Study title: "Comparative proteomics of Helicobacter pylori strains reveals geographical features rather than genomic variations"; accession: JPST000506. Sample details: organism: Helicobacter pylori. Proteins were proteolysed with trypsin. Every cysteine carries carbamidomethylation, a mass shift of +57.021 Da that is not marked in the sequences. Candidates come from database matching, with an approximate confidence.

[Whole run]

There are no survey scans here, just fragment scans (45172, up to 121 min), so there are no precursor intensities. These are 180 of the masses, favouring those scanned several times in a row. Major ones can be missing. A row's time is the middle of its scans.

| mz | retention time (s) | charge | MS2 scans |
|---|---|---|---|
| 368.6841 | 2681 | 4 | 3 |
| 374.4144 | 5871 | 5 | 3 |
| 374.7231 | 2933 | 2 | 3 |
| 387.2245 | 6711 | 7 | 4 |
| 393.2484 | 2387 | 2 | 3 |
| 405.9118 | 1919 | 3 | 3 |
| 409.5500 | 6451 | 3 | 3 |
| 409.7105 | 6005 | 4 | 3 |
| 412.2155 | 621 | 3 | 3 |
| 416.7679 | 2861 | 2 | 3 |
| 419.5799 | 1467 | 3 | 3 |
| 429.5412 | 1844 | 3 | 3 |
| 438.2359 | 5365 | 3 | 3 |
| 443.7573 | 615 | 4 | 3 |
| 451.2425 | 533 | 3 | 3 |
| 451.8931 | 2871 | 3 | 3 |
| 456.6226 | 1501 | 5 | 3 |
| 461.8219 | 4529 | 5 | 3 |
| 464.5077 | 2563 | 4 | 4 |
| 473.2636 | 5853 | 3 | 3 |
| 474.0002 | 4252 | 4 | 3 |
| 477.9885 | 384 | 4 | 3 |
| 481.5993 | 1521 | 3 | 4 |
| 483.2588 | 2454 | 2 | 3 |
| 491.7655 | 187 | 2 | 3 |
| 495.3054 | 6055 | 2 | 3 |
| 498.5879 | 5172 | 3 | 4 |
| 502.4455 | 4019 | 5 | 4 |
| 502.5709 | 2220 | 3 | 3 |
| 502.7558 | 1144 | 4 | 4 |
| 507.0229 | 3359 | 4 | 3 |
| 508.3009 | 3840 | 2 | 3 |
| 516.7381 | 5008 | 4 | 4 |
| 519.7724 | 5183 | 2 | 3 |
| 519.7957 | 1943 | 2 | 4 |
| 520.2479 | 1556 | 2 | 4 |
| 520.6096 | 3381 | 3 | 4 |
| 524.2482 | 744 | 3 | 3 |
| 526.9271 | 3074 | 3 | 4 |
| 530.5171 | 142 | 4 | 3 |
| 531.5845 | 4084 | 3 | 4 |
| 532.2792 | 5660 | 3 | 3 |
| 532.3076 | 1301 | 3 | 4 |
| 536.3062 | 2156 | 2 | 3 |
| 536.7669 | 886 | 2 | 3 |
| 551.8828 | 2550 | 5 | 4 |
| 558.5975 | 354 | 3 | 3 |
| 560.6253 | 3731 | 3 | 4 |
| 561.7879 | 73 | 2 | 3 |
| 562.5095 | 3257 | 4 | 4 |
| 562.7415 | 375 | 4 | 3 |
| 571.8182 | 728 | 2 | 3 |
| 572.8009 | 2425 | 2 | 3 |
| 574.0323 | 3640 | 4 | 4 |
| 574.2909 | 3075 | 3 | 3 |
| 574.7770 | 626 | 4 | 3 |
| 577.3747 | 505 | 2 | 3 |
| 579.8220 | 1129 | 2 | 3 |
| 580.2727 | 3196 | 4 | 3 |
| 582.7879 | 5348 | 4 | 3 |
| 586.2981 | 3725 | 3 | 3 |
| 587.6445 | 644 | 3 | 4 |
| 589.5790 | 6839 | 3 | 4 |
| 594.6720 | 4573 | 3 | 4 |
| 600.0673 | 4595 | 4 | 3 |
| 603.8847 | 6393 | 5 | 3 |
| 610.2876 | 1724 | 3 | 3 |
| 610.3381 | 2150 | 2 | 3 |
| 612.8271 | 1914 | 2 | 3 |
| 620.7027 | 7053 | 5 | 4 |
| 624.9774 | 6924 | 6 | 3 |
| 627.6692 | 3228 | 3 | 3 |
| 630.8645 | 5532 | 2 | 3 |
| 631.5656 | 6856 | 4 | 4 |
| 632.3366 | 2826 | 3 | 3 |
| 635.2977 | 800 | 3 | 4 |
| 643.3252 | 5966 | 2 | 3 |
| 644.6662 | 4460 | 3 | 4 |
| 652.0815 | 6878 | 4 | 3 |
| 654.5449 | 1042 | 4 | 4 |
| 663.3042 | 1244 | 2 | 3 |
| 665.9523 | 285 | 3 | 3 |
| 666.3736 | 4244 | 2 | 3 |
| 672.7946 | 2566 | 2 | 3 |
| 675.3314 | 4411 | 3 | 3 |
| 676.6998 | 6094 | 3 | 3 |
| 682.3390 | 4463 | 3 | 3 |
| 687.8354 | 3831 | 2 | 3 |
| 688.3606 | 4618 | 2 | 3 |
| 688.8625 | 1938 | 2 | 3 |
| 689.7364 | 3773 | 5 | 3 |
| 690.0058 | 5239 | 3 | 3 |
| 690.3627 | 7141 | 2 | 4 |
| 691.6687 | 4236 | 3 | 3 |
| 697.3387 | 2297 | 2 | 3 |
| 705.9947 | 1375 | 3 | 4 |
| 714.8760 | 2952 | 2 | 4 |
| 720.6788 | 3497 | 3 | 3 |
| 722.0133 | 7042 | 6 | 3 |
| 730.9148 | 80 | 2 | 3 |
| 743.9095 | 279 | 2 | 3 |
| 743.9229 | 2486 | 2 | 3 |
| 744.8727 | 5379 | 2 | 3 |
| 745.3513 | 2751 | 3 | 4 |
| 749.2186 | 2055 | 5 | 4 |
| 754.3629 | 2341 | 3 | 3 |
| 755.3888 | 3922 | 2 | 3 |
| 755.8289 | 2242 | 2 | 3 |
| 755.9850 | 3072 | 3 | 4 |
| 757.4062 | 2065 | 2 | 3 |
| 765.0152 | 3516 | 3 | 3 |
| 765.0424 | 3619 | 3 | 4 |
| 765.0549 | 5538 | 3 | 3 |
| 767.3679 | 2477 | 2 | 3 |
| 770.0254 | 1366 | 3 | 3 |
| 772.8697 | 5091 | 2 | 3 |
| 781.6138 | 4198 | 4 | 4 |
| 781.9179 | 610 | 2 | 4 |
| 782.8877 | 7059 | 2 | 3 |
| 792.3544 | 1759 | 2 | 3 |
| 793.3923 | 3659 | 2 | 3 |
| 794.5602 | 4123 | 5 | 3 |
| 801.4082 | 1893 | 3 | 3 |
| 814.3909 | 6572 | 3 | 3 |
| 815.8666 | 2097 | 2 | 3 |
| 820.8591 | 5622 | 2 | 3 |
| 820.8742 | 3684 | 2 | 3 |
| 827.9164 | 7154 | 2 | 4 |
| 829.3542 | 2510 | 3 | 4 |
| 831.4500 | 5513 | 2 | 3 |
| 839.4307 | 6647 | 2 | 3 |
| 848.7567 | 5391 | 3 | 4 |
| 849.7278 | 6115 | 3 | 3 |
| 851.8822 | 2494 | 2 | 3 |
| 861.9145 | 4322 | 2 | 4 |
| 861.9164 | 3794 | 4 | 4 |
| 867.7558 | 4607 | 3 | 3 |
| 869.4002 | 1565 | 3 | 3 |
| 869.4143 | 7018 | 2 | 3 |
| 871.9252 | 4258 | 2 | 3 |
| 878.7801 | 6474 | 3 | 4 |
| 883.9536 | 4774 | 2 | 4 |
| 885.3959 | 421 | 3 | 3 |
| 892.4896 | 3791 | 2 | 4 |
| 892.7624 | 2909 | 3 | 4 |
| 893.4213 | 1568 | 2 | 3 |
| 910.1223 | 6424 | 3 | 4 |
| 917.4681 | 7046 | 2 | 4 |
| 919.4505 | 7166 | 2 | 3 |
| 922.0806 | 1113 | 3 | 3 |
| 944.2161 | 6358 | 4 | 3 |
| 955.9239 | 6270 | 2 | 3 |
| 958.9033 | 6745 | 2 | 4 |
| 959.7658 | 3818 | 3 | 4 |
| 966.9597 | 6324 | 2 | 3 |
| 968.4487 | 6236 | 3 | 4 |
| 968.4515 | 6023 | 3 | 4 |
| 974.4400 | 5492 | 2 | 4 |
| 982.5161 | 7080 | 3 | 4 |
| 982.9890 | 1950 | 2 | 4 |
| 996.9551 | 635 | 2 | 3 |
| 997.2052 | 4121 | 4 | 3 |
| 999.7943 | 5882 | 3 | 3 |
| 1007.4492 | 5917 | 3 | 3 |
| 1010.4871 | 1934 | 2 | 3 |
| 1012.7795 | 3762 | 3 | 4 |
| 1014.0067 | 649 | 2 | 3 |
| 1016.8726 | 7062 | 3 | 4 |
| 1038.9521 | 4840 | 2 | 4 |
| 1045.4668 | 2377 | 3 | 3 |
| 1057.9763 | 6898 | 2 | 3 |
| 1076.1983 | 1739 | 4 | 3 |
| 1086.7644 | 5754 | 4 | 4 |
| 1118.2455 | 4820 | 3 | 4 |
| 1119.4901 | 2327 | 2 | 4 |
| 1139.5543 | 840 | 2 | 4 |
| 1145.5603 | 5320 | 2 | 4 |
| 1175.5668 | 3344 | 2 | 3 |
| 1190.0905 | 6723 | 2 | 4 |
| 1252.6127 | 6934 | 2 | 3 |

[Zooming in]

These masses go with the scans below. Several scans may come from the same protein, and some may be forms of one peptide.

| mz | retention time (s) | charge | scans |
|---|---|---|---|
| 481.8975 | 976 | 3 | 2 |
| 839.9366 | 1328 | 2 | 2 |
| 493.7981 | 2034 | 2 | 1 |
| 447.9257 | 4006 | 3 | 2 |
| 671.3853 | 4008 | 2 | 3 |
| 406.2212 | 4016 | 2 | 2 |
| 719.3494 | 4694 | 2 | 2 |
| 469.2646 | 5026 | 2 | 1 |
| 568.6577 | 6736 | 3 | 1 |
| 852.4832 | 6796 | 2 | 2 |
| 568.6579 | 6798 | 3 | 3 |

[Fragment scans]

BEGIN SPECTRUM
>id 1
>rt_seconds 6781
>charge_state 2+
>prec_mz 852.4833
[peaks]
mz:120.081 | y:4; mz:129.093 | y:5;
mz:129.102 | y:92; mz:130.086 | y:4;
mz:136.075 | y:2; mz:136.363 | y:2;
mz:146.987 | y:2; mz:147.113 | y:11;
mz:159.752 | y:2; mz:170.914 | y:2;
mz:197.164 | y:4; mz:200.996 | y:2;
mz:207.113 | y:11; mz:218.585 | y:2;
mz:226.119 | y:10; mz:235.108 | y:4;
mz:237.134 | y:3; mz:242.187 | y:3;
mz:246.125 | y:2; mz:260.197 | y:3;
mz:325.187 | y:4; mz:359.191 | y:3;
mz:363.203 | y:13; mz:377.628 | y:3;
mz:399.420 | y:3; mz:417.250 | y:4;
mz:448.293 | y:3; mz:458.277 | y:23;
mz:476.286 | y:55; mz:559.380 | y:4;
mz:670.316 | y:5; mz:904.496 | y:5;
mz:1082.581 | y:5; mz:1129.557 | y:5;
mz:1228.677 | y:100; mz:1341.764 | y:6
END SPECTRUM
Fragment annotation:
y(1)	147.113
y(2)	260.197
y(5)	559.380
y(8)	904.496
y(11)	1228.677
y(12)	1341.764
b(2)	235.108
b(3)	363.203
b(4)	476.286
y(1)-H2O	129.102
y(1)-NH3	130.086
y(2)-H2O	242.187
b(4)-H2O	458.277
a(2)	207.113
a(4)	448.293
int. PQ	226.119
int. PQV	325.187
immonium F	120.081
Peptide call: SFKLPQVSEESVLLK (prob. 99%)

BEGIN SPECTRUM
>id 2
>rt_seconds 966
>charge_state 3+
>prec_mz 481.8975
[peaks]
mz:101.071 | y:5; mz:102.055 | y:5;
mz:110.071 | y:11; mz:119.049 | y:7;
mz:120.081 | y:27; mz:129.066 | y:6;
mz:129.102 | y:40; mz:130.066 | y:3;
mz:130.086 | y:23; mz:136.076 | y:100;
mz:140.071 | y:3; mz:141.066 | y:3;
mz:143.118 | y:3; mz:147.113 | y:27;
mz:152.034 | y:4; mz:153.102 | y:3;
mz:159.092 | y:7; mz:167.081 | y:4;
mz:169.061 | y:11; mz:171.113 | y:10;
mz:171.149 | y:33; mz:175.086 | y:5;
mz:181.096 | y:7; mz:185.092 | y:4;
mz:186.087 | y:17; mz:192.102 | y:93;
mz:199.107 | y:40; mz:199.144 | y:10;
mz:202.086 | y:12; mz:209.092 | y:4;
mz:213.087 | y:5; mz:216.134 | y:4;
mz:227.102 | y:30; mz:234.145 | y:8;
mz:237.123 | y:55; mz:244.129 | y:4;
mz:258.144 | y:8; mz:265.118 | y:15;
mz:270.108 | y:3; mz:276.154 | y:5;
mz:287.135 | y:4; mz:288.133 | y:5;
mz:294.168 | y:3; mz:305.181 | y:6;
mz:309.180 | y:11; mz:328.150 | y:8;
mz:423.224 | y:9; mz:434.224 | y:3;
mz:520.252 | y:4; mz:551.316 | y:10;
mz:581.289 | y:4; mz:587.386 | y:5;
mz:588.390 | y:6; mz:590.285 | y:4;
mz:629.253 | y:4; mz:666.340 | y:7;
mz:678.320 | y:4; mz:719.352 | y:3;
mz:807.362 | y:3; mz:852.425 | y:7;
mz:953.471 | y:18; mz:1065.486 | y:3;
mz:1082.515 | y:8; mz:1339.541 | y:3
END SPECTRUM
Fragment annotation:
y(1)	147.113
y(2)	276.154
y(3)	423.224
y(4)	551.316
y(5)	666.340
y(6)	852.425
y(7)	953.471
y(8)	1082.515
y(9)^2+	590.285
b(2)	265.118
y(1)-H2O	129.102
y(1)-NH3	130.086
y(2)-H2O	258.144
y(2)-NH3^2+	130.066
y(8)-NH3	1065.486
a(2)	237.123
int. TP-CO	171.113
int. TP-H2O	181.096
int. TP	199.107
int. PE-H2O	209.092
int. DK-CO	216.134
int. PE	227.102
int. DK	244.129
int. TW	288.133
int. TPE	328.150
int. PETWD	629.253
immonium E	102.055
immonium F	120.081
immonium Y	136.076
immonium W	159.092
Peptide call: YTPETWDKFEK (prob. 99%)

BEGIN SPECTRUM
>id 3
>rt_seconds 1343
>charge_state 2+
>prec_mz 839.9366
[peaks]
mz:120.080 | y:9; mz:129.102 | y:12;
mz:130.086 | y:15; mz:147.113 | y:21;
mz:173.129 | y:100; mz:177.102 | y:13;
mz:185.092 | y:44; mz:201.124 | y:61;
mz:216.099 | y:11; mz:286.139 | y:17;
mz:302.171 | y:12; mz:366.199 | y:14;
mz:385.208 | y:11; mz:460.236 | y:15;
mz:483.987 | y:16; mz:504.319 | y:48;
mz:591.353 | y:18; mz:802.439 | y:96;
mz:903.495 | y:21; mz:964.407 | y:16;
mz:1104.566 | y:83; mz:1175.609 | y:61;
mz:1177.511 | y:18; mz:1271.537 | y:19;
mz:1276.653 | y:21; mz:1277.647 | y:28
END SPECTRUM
Fragment annotation:
y(1)	147.113
y(4)	504.319
y(5)	591.353
y(7)	802.439
y(8)	903.495
y(10)	1104.566
y(11)	1175.609
y(12)	1276.653
b(2)	201.124
b(3)	302.171
y(1)-H2O	129.102
y(1)-NH3	130.086
b(4)-H2O	385.208
a(2)	173.129
int. SP	185.092
int. NT	216.099
immonium F	120.080
y(12) 13C	1277.647
Peptide call: SITTTASNTPNSPFLK (prob. 99%)

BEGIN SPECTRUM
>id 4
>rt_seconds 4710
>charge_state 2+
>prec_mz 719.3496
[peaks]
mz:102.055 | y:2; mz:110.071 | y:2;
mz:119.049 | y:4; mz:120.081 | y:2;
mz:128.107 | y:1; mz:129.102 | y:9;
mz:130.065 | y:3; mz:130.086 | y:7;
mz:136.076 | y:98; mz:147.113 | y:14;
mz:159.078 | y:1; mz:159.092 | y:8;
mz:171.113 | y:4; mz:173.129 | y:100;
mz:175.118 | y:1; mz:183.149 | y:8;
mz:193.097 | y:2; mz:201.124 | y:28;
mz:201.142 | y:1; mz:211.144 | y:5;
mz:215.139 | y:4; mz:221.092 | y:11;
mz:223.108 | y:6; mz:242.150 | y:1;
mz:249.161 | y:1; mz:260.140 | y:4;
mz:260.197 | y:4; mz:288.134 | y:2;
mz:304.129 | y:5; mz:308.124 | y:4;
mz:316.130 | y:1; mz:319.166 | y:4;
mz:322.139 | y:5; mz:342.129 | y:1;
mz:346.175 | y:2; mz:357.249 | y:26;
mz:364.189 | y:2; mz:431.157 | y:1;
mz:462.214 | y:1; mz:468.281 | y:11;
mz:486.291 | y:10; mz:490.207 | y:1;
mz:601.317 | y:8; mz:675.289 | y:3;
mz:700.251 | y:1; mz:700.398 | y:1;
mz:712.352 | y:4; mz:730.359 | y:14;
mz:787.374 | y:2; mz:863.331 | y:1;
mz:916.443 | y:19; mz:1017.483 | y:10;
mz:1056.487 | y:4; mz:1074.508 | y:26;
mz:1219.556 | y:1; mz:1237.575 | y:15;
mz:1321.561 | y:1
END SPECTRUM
Fragment annotation:
y(1)	147.113
y(2)	260.197
y(3)	357.249
y(4)	486.291
y(5)	601.317
y(6)	730.359
y(7)	916.443
y(8)	1017.483
y(9)	1074.508
y(10)	1237.575
b(2)	201.124
b(3)	364.189
y(1)-H2O	129.102
y(1)-NH3	130.086
y(4)-H2O	468.281
y(6)-H2O	712.352
y(9)-H2O	1056.487
y(10)-H2O	1219.556
b(3)-H2O	346.175
a(2)	173.129
int. GT	159.078
int. PI-CO	183.149
int. YG-CO	193.097
int. PI	211.144
int. YG	221.092
int. TW-CO	260.140
int. TW	288.134
int. YGT-H2O	304.129
int. WE	316.130
int. YGT	322.139
int. DEP	342.129
int. WED	431.157
immonium E	102.055
immonium Y	136.076
immonium W	159.092
Peptide call: SLYGTWEDEPIK (prob. 70%); alternatively SLYGTWEDEPLK (prob. 30%)
I/L variants: identical fragment masses.

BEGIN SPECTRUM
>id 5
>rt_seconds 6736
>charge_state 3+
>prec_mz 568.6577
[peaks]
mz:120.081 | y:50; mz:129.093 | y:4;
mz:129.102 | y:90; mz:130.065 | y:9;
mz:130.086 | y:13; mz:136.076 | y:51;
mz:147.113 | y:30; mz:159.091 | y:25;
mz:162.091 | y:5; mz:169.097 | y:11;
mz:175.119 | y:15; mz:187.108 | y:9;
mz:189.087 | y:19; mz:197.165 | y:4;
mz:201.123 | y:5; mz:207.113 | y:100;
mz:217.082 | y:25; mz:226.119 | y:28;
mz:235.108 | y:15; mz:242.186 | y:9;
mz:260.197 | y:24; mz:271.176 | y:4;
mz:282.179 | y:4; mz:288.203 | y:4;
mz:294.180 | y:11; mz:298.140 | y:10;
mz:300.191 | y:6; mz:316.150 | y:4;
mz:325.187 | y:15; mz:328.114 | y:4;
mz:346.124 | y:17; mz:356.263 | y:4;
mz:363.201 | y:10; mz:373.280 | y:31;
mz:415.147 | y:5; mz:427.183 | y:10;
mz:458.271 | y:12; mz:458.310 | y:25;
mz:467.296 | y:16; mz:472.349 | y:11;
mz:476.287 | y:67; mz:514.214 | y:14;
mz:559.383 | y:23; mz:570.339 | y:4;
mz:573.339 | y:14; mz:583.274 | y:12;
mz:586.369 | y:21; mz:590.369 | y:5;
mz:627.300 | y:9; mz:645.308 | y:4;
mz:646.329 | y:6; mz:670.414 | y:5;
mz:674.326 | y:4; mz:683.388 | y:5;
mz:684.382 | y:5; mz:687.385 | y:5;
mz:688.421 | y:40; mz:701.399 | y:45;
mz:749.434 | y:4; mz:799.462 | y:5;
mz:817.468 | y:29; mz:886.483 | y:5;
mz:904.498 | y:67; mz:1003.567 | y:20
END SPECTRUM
The same neutral mass as scan 1, in a different charge state. Shared peaks include scan 1's b(2), b(3), b(4), y(1), y(2), y(5) and y(8).
Fragment annotation:
y(1)	147.113
y(2)	260.197
y(3)	373.280
y(4)	472.349
y(5)	559.383
y(6)	688.421
y(7)	817.468
y(8)	904.498
y(9)	1003.567
b(2)	235.108
b(3)	363.201
b(4)	476.287
b(5)	573.339
b(6)	701.399
y(1)-H2O	129.102
y(1)-NH3	130.086
y(2)-H2O	242.186
y(6)-H2O	670.414
y(7)-H2O	799.462
y(8)-H2O	886.483
b(6)-H2O	683.388
a(2)	207.113
int. VS-H2O	169.097
int. VS	187.108
int. SE-CO	189.087
int. SE	217.082
int. PQ	226.119
int. SVL-H2O	282.179
int. VSE-H2O	298.140
int. SVL	300.191
int. VSE	316.150
int. PQV	325.187
int. SEE-H2O	328.114
int. SEE	346.124
int. KLPQ	467.296
immonium F	120.081
Peptide call: SFKLPQVSEESVLLK (prob. 99%)

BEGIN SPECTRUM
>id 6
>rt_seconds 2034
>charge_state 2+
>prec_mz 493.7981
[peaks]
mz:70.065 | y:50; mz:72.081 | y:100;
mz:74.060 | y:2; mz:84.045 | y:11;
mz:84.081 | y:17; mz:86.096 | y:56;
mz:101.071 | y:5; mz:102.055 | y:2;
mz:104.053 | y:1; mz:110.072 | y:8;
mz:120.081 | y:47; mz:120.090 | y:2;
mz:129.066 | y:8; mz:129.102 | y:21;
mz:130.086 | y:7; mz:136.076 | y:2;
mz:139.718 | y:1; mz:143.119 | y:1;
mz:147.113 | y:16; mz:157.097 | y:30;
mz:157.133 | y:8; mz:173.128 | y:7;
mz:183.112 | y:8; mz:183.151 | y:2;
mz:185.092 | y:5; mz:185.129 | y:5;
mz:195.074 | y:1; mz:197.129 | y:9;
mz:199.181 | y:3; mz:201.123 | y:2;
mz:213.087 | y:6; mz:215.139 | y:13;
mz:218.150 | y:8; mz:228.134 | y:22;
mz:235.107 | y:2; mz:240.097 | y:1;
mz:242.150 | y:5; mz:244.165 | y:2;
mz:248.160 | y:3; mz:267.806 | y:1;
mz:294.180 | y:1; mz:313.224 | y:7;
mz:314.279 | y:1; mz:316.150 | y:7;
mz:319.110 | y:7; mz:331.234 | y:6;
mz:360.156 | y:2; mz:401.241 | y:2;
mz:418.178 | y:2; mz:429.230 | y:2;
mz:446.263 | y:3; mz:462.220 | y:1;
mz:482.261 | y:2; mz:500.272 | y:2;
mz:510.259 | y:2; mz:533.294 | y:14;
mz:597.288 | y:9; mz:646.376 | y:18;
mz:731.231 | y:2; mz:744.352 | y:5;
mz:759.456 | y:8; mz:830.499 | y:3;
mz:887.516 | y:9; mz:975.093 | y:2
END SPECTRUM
Fragment annotation:
y(1)	147.113
y(2)	218.150
y(3)	331.234
y(4)	446.263
y(5)	533.294
y(6)	646.376
y(7)	759.456
y(8)	830.499
y(9)	887.516
b(2)	157.097
b(3)	228.134
y(1)-NH3	130.086
y(2)-NH3	201.123
y(3)-H2O	313.224
y(4)-NH3	429.230
a(2)	129.102
int. GA-CO	101.071
int. GA	129.066
int. AL-CO	157.133
int. AL	185.129
int. GAL	242.150
int. LSD	316.150
immonium V	72.081
immonium K-NH3	84.081
immonium L/I	86.096
Peptide call: VGALLSDIAK (prob. 99%)

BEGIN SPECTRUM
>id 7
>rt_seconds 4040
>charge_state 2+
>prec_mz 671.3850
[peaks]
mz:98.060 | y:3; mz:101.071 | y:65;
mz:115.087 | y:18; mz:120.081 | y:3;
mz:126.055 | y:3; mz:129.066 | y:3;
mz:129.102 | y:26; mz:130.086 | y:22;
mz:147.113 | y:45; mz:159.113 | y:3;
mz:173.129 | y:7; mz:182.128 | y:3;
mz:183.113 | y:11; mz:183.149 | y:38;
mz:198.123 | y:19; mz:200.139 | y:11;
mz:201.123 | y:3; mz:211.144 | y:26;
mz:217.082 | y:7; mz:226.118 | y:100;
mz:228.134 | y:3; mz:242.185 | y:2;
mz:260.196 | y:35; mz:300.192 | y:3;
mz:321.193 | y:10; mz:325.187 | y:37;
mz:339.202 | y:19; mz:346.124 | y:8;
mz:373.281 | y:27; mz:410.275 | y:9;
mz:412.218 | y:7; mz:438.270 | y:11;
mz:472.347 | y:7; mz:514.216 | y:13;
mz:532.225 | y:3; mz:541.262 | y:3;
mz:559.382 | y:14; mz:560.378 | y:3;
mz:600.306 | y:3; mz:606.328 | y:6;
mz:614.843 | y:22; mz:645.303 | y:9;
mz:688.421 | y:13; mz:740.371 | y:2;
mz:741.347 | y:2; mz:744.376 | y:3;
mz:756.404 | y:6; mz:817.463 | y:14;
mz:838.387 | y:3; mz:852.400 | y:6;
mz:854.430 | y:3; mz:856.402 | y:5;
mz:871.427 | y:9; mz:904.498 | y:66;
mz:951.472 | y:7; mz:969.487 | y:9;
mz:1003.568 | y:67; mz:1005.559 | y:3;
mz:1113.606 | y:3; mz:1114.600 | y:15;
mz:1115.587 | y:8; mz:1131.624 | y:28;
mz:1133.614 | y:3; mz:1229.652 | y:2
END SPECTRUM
Compared with scan 5, this peptide measures about 362.20 Da lighter. The peaks in common include scan 5's y(2), y(3), y(4), y(5), y(6), y(7), y(8) and y(9). Moved by the same mass: that scan's b(5) to 211.144 (b(2) here), b(6) to 339.202 (b(3) here).
Fragment annotation:
y(1)	147.113
y(2)	260.196
y(3)	373.281
y(4)	472.347
y(5)	559.382
y(6)	688.421
y(7)	817.463
y(8)	904.498
y(9)	1003.568
y(10)	1131.624
y(11)^2+	614.843
b(2)	211.144
b(3)	339.202
b(4)	438.270
b(9)	969.487
y(1)-H2O	129.102
y(1)-NH3	130.086
y(2)-H2O	242.185
y(10)-H2O	1113.606
y(10)-NH3	1114.600
y(11)-NH3^2+	606.328
b(3)-H2O	321.193
b(8)-H2O	852.400
b(9)-H2O	951.472
a(2)	183.149
a(4)	410.275
int. PQ-CO	198.123
int. QV-CO	200.139
int. SE	217.082
int. PQ	226.118
int. QV	228.134
int. SVL	300.192
int. PQV	325.187
int. SEE	346.124
int. PQVS	412.218
int. PQVSE	541.262
immonium Q	101.071
Peptide call: LPQVSEESVLLK (prob. 99%)

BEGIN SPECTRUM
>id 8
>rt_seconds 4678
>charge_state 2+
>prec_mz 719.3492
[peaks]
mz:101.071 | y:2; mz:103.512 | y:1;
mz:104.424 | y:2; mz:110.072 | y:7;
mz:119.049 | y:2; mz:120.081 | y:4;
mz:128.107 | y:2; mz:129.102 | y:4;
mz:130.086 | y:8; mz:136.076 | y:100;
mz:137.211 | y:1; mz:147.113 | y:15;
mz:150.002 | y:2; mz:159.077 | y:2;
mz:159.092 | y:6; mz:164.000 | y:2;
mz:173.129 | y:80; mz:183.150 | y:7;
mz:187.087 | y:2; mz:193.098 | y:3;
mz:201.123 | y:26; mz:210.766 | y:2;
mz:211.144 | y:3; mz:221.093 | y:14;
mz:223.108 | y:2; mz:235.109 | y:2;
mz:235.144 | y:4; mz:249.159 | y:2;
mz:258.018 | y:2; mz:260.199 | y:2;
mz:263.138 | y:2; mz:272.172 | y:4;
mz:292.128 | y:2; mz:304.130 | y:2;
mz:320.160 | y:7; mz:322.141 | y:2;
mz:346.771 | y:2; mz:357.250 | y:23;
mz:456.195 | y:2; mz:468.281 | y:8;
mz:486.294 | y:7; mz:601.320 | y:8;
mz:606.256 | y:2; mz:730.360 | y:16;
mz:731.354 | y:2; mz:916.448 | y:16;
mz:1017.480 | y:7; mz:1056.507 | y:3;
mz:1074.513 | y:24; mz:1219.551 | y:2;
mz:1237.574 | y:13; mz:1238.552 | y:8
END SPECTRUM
Fragment annotation:
y(1)	147.113
y(2)	260.199
y(3)	357.250
y(4)	486.294
y(5)	601.320
y(6)	730.360
y(7)	916.448
y(8)	1017.480
y(9)	1074.513
y(10)	1237.574
b(2)	201.123
y(1)-H2O	129.102
y(1)-NH3	130.086
y(4)-H2O	468.281
y(9)-H2O	1056.507
a(2)	173.129
int. GT	159.077
int. PI-CO	183.150
int. YG-CO	193.098
int. PI	211.144
int. YG	221.093
int. YGT-H2O	304.130
int. YGT	322.141
immonium Y	136.076
immonium W	159.092
Peptide call: SLYGTWEDEPIK (prob. 70%); alternatively SLYGTWEDEPLK (prob. 30%)
I/L variants: identical fragment masses.

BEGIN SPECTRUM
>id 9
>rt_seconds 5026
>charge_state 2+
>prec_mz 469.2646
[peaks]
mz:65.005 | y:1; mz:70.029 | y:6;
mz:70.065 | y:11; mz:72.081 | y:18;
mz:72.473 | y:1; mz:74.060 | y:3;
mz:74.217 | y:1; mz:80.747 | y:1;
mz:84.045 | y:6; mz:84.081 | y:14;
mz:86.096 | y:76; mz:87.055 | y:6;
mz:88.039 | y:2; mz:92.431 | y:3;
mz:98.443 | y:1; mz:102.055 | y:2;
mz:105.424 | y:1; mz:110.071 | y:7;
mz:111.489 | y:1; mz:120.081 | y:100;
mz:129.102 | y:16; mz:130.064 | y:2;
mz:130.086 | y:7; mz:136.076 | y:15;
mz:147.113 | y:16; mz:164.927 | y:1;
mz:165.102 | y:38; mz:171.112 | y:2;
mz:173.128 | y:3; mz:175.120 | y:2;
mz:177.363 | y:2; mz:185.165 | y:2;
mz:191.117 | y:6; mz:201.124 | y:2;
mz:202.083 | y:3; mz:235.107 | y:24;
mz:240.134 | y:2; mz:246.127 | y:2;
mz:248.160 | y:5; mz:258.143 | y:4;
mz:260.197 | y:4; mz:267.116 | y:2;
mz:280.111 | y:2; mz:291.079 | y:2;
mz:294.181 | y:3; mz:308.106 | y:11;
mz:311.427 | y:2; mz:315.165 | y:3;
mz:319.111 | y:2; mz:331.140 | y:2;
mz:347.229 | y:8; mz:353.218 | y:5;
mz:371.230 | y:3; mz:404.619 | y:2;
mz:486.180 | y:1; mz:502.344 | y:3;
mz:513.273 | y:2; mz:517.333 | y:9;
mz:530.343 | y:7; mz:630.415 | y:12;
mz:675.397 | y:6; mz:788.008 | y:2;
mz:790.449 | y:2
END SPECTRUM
Fragment annotation:
y(1)	147.113
y(2)	260.197
y(3)	347.229
y(5)	517.333
y(6)	630.415
y(7)	790.449
b(2)	308.106
y(1)-H2O	129.102
y(1)-NH3	130.086
a(2)	280.111
int. IG	171.112
int. LS-CO	173.128
int. LS	201.124
int. GLS-H2O	240.134
int. GLS	258.143
int. IGLS	371.230
immonium K-NH3	84.081
immonium L/I	86.096
immonium F	120.081
Peptide call: FCIGLSIK (prob. 85%)

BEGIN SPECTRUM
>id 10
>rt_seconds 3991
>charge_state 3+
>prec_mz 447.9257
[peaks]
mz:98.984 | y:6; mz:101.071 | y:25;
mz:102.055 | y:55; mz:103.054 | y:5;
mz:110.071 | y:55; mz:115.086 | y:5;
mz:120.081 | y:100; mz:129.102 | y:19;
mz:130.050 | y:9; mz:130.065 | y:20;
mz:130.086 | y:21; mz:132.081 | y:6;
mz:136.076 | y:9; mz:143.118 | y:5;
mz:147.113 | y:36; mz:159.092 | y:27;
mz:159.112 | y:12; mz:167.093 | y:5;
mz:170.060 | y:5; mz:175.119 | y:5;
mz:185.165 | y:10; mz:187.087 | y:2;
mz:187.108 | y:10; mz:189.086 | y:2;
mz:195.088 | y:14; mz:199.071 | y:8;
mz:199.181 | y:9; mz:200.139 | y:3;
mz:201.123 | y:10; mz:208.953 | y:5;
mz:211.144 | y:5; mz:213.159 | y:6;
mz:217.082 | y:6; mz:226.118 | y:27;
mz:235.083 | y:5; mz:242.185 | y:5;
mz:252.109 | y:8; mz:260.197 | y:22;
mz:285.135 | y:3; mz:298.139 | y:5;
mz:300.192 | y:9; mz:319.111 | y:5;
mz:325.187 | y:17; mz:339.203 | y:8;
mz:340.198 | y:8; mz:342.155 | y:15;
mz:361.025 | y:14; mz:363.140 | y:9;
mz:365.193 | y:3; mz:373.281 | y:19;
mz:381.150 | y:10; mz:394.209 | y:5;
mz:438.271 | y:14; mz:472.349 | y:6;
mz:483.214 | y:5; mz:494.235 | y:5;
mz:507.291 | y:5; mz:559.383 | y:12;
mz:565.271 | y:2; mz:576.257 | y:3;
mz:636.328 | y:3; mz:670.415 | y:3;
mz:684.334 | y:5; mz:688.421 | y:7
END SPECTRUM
Same neutral mass as scan 7, at another charge. Recurring here: that scan's b(3), b(4), y(1), y(2), y(3), y(4), y(5) and y(6).
Fragment annotation:
y(1)	147.113
y(2)	260.197
y(3)	373.281
y(4)	472.349
y(5)	559.383
y(6)	688.421
b(2)	211.144
b(3)	339.203
b(4)	438.271
y(1)-H2O	129.102
y(1)-NH3	130.086
y(2)-H2O	242.185
y(6)-H2O	670.415
b(5)-H2O	507.291
b(6)-H2O	636.328
int. SVL	300.192
int. PQV	325.187
immonium Q	101.071
immonium E	102.055
Peptide call: LPQVSEESVLLK (prob. 99%)

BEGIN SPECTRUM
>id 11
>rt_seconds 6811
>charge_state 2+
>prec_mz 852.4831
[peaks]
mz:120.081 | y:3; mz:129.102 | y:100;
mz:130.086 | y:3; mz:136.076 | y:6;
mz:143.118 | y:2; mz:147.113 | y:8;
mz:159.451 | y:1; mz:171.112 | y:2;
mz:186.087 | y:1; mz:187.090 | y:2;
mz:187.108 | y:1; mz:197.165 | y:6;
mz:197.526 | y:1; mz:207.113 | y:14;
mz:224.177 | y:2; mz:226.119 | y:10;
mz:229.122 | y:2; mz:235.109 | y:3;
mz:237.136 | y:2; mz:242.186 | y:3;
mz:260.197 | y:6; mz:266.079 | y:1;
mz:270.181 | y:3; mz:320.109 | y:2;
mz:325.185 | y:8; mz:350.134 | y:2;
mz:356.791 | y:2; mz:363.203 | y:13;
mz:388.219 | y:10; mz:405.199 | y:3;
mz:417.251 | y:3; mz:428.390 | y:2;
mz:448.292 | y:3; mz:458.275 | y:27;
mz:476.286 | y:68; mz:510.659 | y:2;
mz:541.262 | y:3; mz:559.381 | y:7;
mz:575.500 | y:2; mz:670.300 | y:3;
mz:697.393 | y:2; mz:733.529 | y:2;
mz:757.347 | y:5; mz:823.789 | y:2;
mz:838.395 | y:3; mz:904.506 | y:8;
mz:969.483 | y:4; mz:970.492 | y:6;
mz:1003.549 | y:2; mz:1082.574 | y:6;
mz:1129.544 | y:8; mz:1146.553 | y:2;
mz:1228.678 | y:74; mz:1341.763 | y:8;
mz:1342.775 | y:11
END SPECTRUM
The same neutral mass as scan 5, in a different charge state. Shared peaks include that scan's b(2), b(3), b(4), y(1), y(2), y(5) and y(8).
Fragment annotation:
y(1)	147.113
y(2)	260.197
y(5)	559.381
y(8)	904.506
y(11)	1228.678
y(12)	1341.763
b(2)	235.109
b(3)	363.203
b(4)	476.286
y(1)-H2O	129.102
y(1)-NH3	130.086
y(2)-H2O	242.186
b(4)-H2O	458.275
a(2)	207.113
a(4)	448.292
int. VS	187.108
int. PQ	226.119
int. PQV	325.185
int. PQVSE	541.262
int. PQVSEE	670.300
immonium F	120.081
y(12) 13C	1342.775
Peptide call: SFKLPQVSEESVLLK (prob. 99%)

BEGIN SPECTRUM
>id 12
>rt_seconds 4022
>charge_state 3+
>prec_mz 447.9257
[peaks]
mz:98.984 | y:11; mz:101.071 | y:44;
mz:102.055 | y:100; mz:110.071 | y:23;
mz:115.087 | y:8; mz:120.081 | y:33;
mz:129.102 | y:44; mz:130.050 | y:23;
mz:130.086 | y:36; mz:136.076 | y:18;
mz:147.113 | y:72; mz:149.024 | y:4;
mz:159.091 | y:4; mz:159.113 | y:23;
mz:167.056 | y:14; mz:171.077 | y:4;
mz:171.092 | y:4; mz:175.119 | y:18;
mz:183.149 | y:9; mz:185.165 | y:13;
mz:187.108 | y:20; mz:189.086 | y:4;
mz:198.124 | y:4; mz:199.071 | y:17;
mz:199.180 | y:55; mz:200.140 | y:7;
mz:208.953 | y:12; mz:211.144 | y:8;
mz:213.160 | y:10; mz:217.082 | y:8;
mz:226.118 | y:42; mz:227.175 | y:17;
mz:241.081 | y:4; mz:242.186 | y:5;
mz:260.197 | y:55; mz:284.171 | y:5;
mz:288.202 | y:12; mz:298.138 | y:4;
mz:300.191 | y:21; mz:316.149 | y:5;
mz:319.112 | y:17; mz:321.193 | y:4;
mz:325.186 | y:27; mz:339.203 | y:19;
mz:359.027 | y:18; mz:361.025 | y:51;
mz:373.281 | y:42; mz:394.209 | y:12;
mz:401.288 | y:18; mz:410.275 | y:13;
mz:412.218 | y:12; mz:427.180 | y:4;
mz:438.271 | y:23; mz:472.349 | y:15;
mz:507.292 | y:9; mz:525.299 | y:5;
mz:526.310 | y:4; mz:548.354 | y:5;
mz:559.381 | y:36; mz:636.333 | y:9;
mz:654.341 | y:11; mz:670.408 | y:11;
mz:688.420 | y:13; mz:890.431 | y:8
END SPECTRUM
Same precursor as scan 10. Recurring here: that scan's b(3), b(4), y(1), y(2), y(3), y(4), y(5) and y(6).
Fragment annotation:
y(1)	147.113
y(2)	260.197
y(3)	373.281
y(4)	472.349
y(5)	559.381
y(6)	688.420
b(2)	211.144
b(3)	339.203
b(4)	438.271
b(5)	525.299
b(6)	654.341
y(1)-H2O	129.102
y(1)-NH3	130.086
y(2)-H2O	242.186
y(6)-H2O	670.408
b(3)-H2O	321.193
b(5)-H2O	507.292
b(6)-H2O	636.333
a(2)	183.149
a(4)	410.275
int. VSE-H2O	298.138
int. SVL	300.191
int. VSE	316.149
int. PQV	325.186
int. PQVS	412.218
immonium Q	101.071
immonium E	102.055
Peptide call: LPQVSEESVLLK (prob. 99%)

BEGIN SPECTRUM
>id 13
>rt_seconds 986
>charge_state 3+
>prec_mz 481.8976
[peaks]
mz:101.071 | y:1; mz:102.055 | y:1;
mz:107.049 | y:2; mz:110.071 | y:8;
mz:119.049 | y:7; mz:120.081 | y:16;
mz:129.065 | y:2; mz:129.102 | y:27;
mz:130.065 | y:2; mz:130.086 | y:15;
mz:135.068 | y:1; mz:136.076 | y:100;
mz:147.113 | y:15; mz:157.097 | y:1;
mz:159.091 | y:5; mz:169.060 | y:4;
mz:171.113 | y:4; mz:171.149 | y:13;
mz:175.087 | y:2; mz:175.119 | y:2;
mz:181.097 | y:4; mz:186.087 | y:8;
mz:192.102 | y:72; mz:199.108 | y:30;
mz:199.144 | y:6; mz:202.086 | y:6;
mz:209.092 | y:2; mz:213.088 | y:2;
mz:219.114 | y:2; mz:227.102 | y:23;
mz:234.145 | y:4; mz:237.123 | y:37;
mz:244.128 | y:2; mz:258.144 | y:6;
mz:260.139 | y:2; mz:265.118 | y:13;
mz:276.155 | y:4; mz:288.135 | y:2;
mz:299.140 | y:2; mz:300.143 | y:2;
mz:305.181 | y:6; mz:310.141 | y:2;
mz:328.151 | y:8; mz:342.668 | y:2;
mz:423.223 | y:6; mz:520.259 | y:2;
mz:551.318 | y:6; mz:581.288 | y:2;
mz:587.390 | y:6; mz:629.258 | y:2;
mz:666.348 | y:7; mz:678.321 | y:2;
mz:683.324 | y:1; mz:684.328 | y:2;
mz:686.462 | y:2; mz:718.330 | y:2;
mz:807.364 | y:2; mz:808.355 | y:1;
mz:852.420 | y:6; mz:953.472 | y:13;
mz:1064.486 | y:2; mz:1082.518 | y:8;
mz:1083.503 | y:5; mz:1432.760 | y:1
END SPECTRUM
Same precursor as scan 2 and at about the same time. Shared peaks include scan 2's y(1), y(2), y(3), y(4), y(5), y(6), y(7) and y(8).
Fragment annotation:
y(1)	147.113
y(2)	276.155
y(3)	423.223
y(4)	551.318
y(5)	666.348
y(6)	852.420
y(7)	953.472
y(8)	1082.518
b(2)	265.118
y(1)-H2O	129.102
y(1)-NH3	130.086
y(2)-H2O	258.144
y(9)-H2O^2+	581.288
a(2)	237.123
int. TP-CO	171.113
int. TP-H2O	181.097
int. TP	199.108
int. PE-H2O	209.092
int. PE	227.102
int. DK	244.128
int. TW-CO	260.139
int. TW	288.135
int. TPE-H2O	310.141
int. TPE	328.151
int. PETWD	629.258
immonium E	102.055
immonium F	120.081
immonium Y	136.076
immonium W	159.091
Peptide call: YTPETWDKFEK (prob. 99%)

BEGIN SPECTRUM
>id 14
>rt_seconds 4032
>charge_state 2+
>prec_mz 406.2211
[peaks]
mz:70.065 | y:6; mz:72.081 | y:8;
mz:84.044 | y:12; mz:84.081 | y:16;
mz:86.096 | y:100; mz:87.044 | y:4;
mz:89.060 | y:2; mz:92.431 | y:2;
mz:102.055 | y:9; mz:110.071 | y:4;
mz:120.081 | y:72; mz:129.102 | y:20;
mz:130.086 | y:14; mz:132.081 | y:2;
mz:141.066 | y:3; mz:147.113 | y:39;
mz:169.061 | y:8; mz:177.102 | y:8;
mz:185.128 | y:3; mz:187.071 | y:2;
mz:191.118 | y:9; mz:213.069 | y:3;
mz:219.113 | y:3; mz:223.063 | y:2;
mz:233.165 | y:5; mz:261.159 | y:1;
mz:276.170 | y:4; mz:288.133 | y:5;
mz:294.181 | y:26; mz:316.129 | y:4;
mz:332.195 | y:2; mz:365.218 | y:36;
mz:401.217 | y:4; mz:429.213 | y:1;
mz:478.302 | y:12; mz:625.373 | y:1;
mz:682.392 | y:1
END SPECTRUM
Fragment annotation:
y(1)	147.113
y(2)	294.181
y(3)	365.218
y(4)	478.302
y(5)	625.373
y(6)	682.392
b(2)	187.071
y(1)-H2O	129.102
y(1)-NH3	130.086
y(2)-H2O	276.170
b(2)-H2O	169.061
b(3)-H2O	316.129
b(4)-H2O	429.213
a(1)	102.055
int. LA	185.128
int. AF-CO	191.118
int. AF	219.113
int. FL-CO	233.165
int. FL	261.159
int. FLA	332.195
immonium E-H2O	84.044
immonium K-NH3	84.081
immonium L/I	86.096
immonium F	120.081
Peptide call: EGFLAFK (prob. 99%)

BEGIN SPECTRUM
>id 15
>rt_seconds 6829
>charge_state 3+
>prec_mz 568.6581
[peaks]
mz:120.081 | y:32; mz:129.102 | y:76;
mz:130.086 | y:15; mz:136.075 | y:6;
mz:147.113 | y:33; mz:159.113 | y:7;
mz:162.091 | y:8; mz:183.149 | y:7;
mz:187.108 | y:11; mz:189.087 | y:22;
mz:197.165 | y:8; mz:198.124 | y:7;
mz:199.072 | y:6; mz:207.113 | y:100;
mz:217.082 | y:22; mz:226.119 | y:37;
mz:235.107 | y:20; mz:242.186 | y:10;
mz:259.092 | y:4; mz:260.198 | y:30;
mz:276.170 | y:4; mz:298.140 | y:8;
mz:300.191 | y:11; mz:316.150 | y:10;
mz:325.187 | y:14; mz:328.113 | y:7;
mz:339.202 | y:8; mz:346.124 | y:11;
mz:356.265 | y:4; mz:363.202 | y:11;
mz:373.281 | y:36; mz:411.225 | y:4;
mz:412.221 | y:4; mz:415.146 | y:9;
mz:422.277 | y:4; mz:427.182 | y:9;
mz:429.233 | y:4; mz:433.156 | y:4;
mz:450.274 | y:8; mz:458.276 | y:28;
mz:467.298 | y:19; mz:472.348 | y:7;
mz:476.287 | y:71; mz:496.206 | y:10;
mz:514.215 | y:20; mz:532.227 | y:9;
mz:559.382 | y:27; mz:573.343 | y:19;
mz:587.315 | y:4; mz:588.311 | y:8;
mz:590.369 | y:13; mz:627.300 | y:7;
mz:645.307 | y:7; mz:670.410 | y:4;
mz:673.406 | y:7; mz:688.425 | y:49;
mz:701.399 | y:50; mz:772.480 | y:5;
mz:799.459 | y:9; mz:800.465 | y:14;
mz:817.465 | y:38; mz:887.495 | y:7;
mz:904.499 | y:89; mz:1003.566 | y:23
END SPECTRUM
The same neutral mass as scan 1, in a different charge state. Recurring here: that scan's b(2), b(3), b(4), y(1), y(2), y(5) and y(8).
Fragment annotation:
y(1)	147.113
y(2)	260.198
y(3)	373.281
y(4)	472.348
y(5)	559.382
y(6)	688.425
y(7)	817.465
y(8)	904.499
y(9)	1003.566
b(2)	235.107
b(3)	363.202
b(4)	476.287
b(5)	573.343
b(6)	701.399
b(7)	800.465
b(8)	887.495
y(1)-H2O	129.102
y(1)-NH3	130.086
y(2)-H2O	242.186
y(6)-H2O	670.410
y(7)-H2O	799.459
b(4)-H2O	458.276
a(2)	207.113
a(6)	673.406
int. VS-CO	159.113
int. VS	187.108
int. SE-CO	189.087
int. PQ-CO	198.124
int. SE-H2O	199.072
int. SE	217.082
int. PQ	226.119
int. EE	259.092
int. FK	276.170
int. VSE-H2O	298.140
int. SVL	300.191
int. VSE	316.150
int. PQV	325.187
int. SEE-H2O	328.113
int. LPQ	339.202
int. SEE	346.124
int. PQVS	412.221
int. ESVL	429.233
int. SEES	433.156
int. KLPQ	467.298
immonium F	120.081
Peptide call: SFKLPQVSEESVLLK (prob. 99%)

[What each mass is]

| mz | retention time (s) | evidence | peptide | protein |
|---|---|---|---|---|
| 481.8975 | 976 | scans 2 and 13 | YTPETWDKFEK | 5'-nucleotidase, lipoprotein e(P4) family (A0AB37V017) |
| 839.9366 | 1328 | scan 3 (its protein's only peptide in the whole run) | SITTTASNTPNSPFLK | Outer membrane protein (Q9ZN51) (rests on one peptide) |
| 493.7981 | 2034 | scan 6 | VGALLSDIAK | Histidine kinase (A0AB73S111) |
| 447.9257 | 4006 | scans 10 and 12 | LPQVSEESVLLK | 5'-nucleotidase, lipoprotein e(P4) family (A0AB37V017) |
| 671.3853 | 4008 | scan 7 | LPQVSEESVLLK | 5'-nucleotidase, lipoprotein e(P4) family (A0AB37V017) |
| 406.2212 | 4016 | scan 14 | EGFLAFK | Histidine kinase (A0AB73S111) |
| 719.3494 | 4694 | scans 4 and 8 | SLYGTWEDEPIK (I or L uncertain) | 5'-nucleotidase, lipoprotein e(P4) family (A0AB37V017) |
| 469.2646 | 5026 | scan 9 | FCIGLSIK | HaeIII family restriction endonuclease (A0AAE7DTQ6) |
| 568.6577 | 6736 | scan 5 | SFKLPQVSEESVLLK | 5'-nucleotidase, lipoprotein e(P4) family (A0AB37V017) |
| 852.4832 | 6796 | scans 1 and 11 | SFKLPQVSEESVLLK | 5'-nucleotidase, lipoprotein e(P4) family (A0AB37V017) |
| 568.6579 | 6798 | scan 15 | SFKLPQVSEESVLLK | 5'-nucleotidase, lipoprotein e(P4) family (A0AB37V017) |

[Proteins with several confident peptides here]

- Scans 1, 2, 4, 5, 7, 8, 10, 11, 12, 13 and 15: 4 peptides of 5'-nucleotidase, lipoprotein e(P4) family (EC547_04530, A0AB37V017). These scans cover residues 95-105, 149-163 and 228-239 of its 245 residues.
- Scans 6 and 14: 2 peptides of Histidine kinase (BB451_02235, A0AB73S111). These scans cover residues 16-22 and 48-57 of its 203 residues.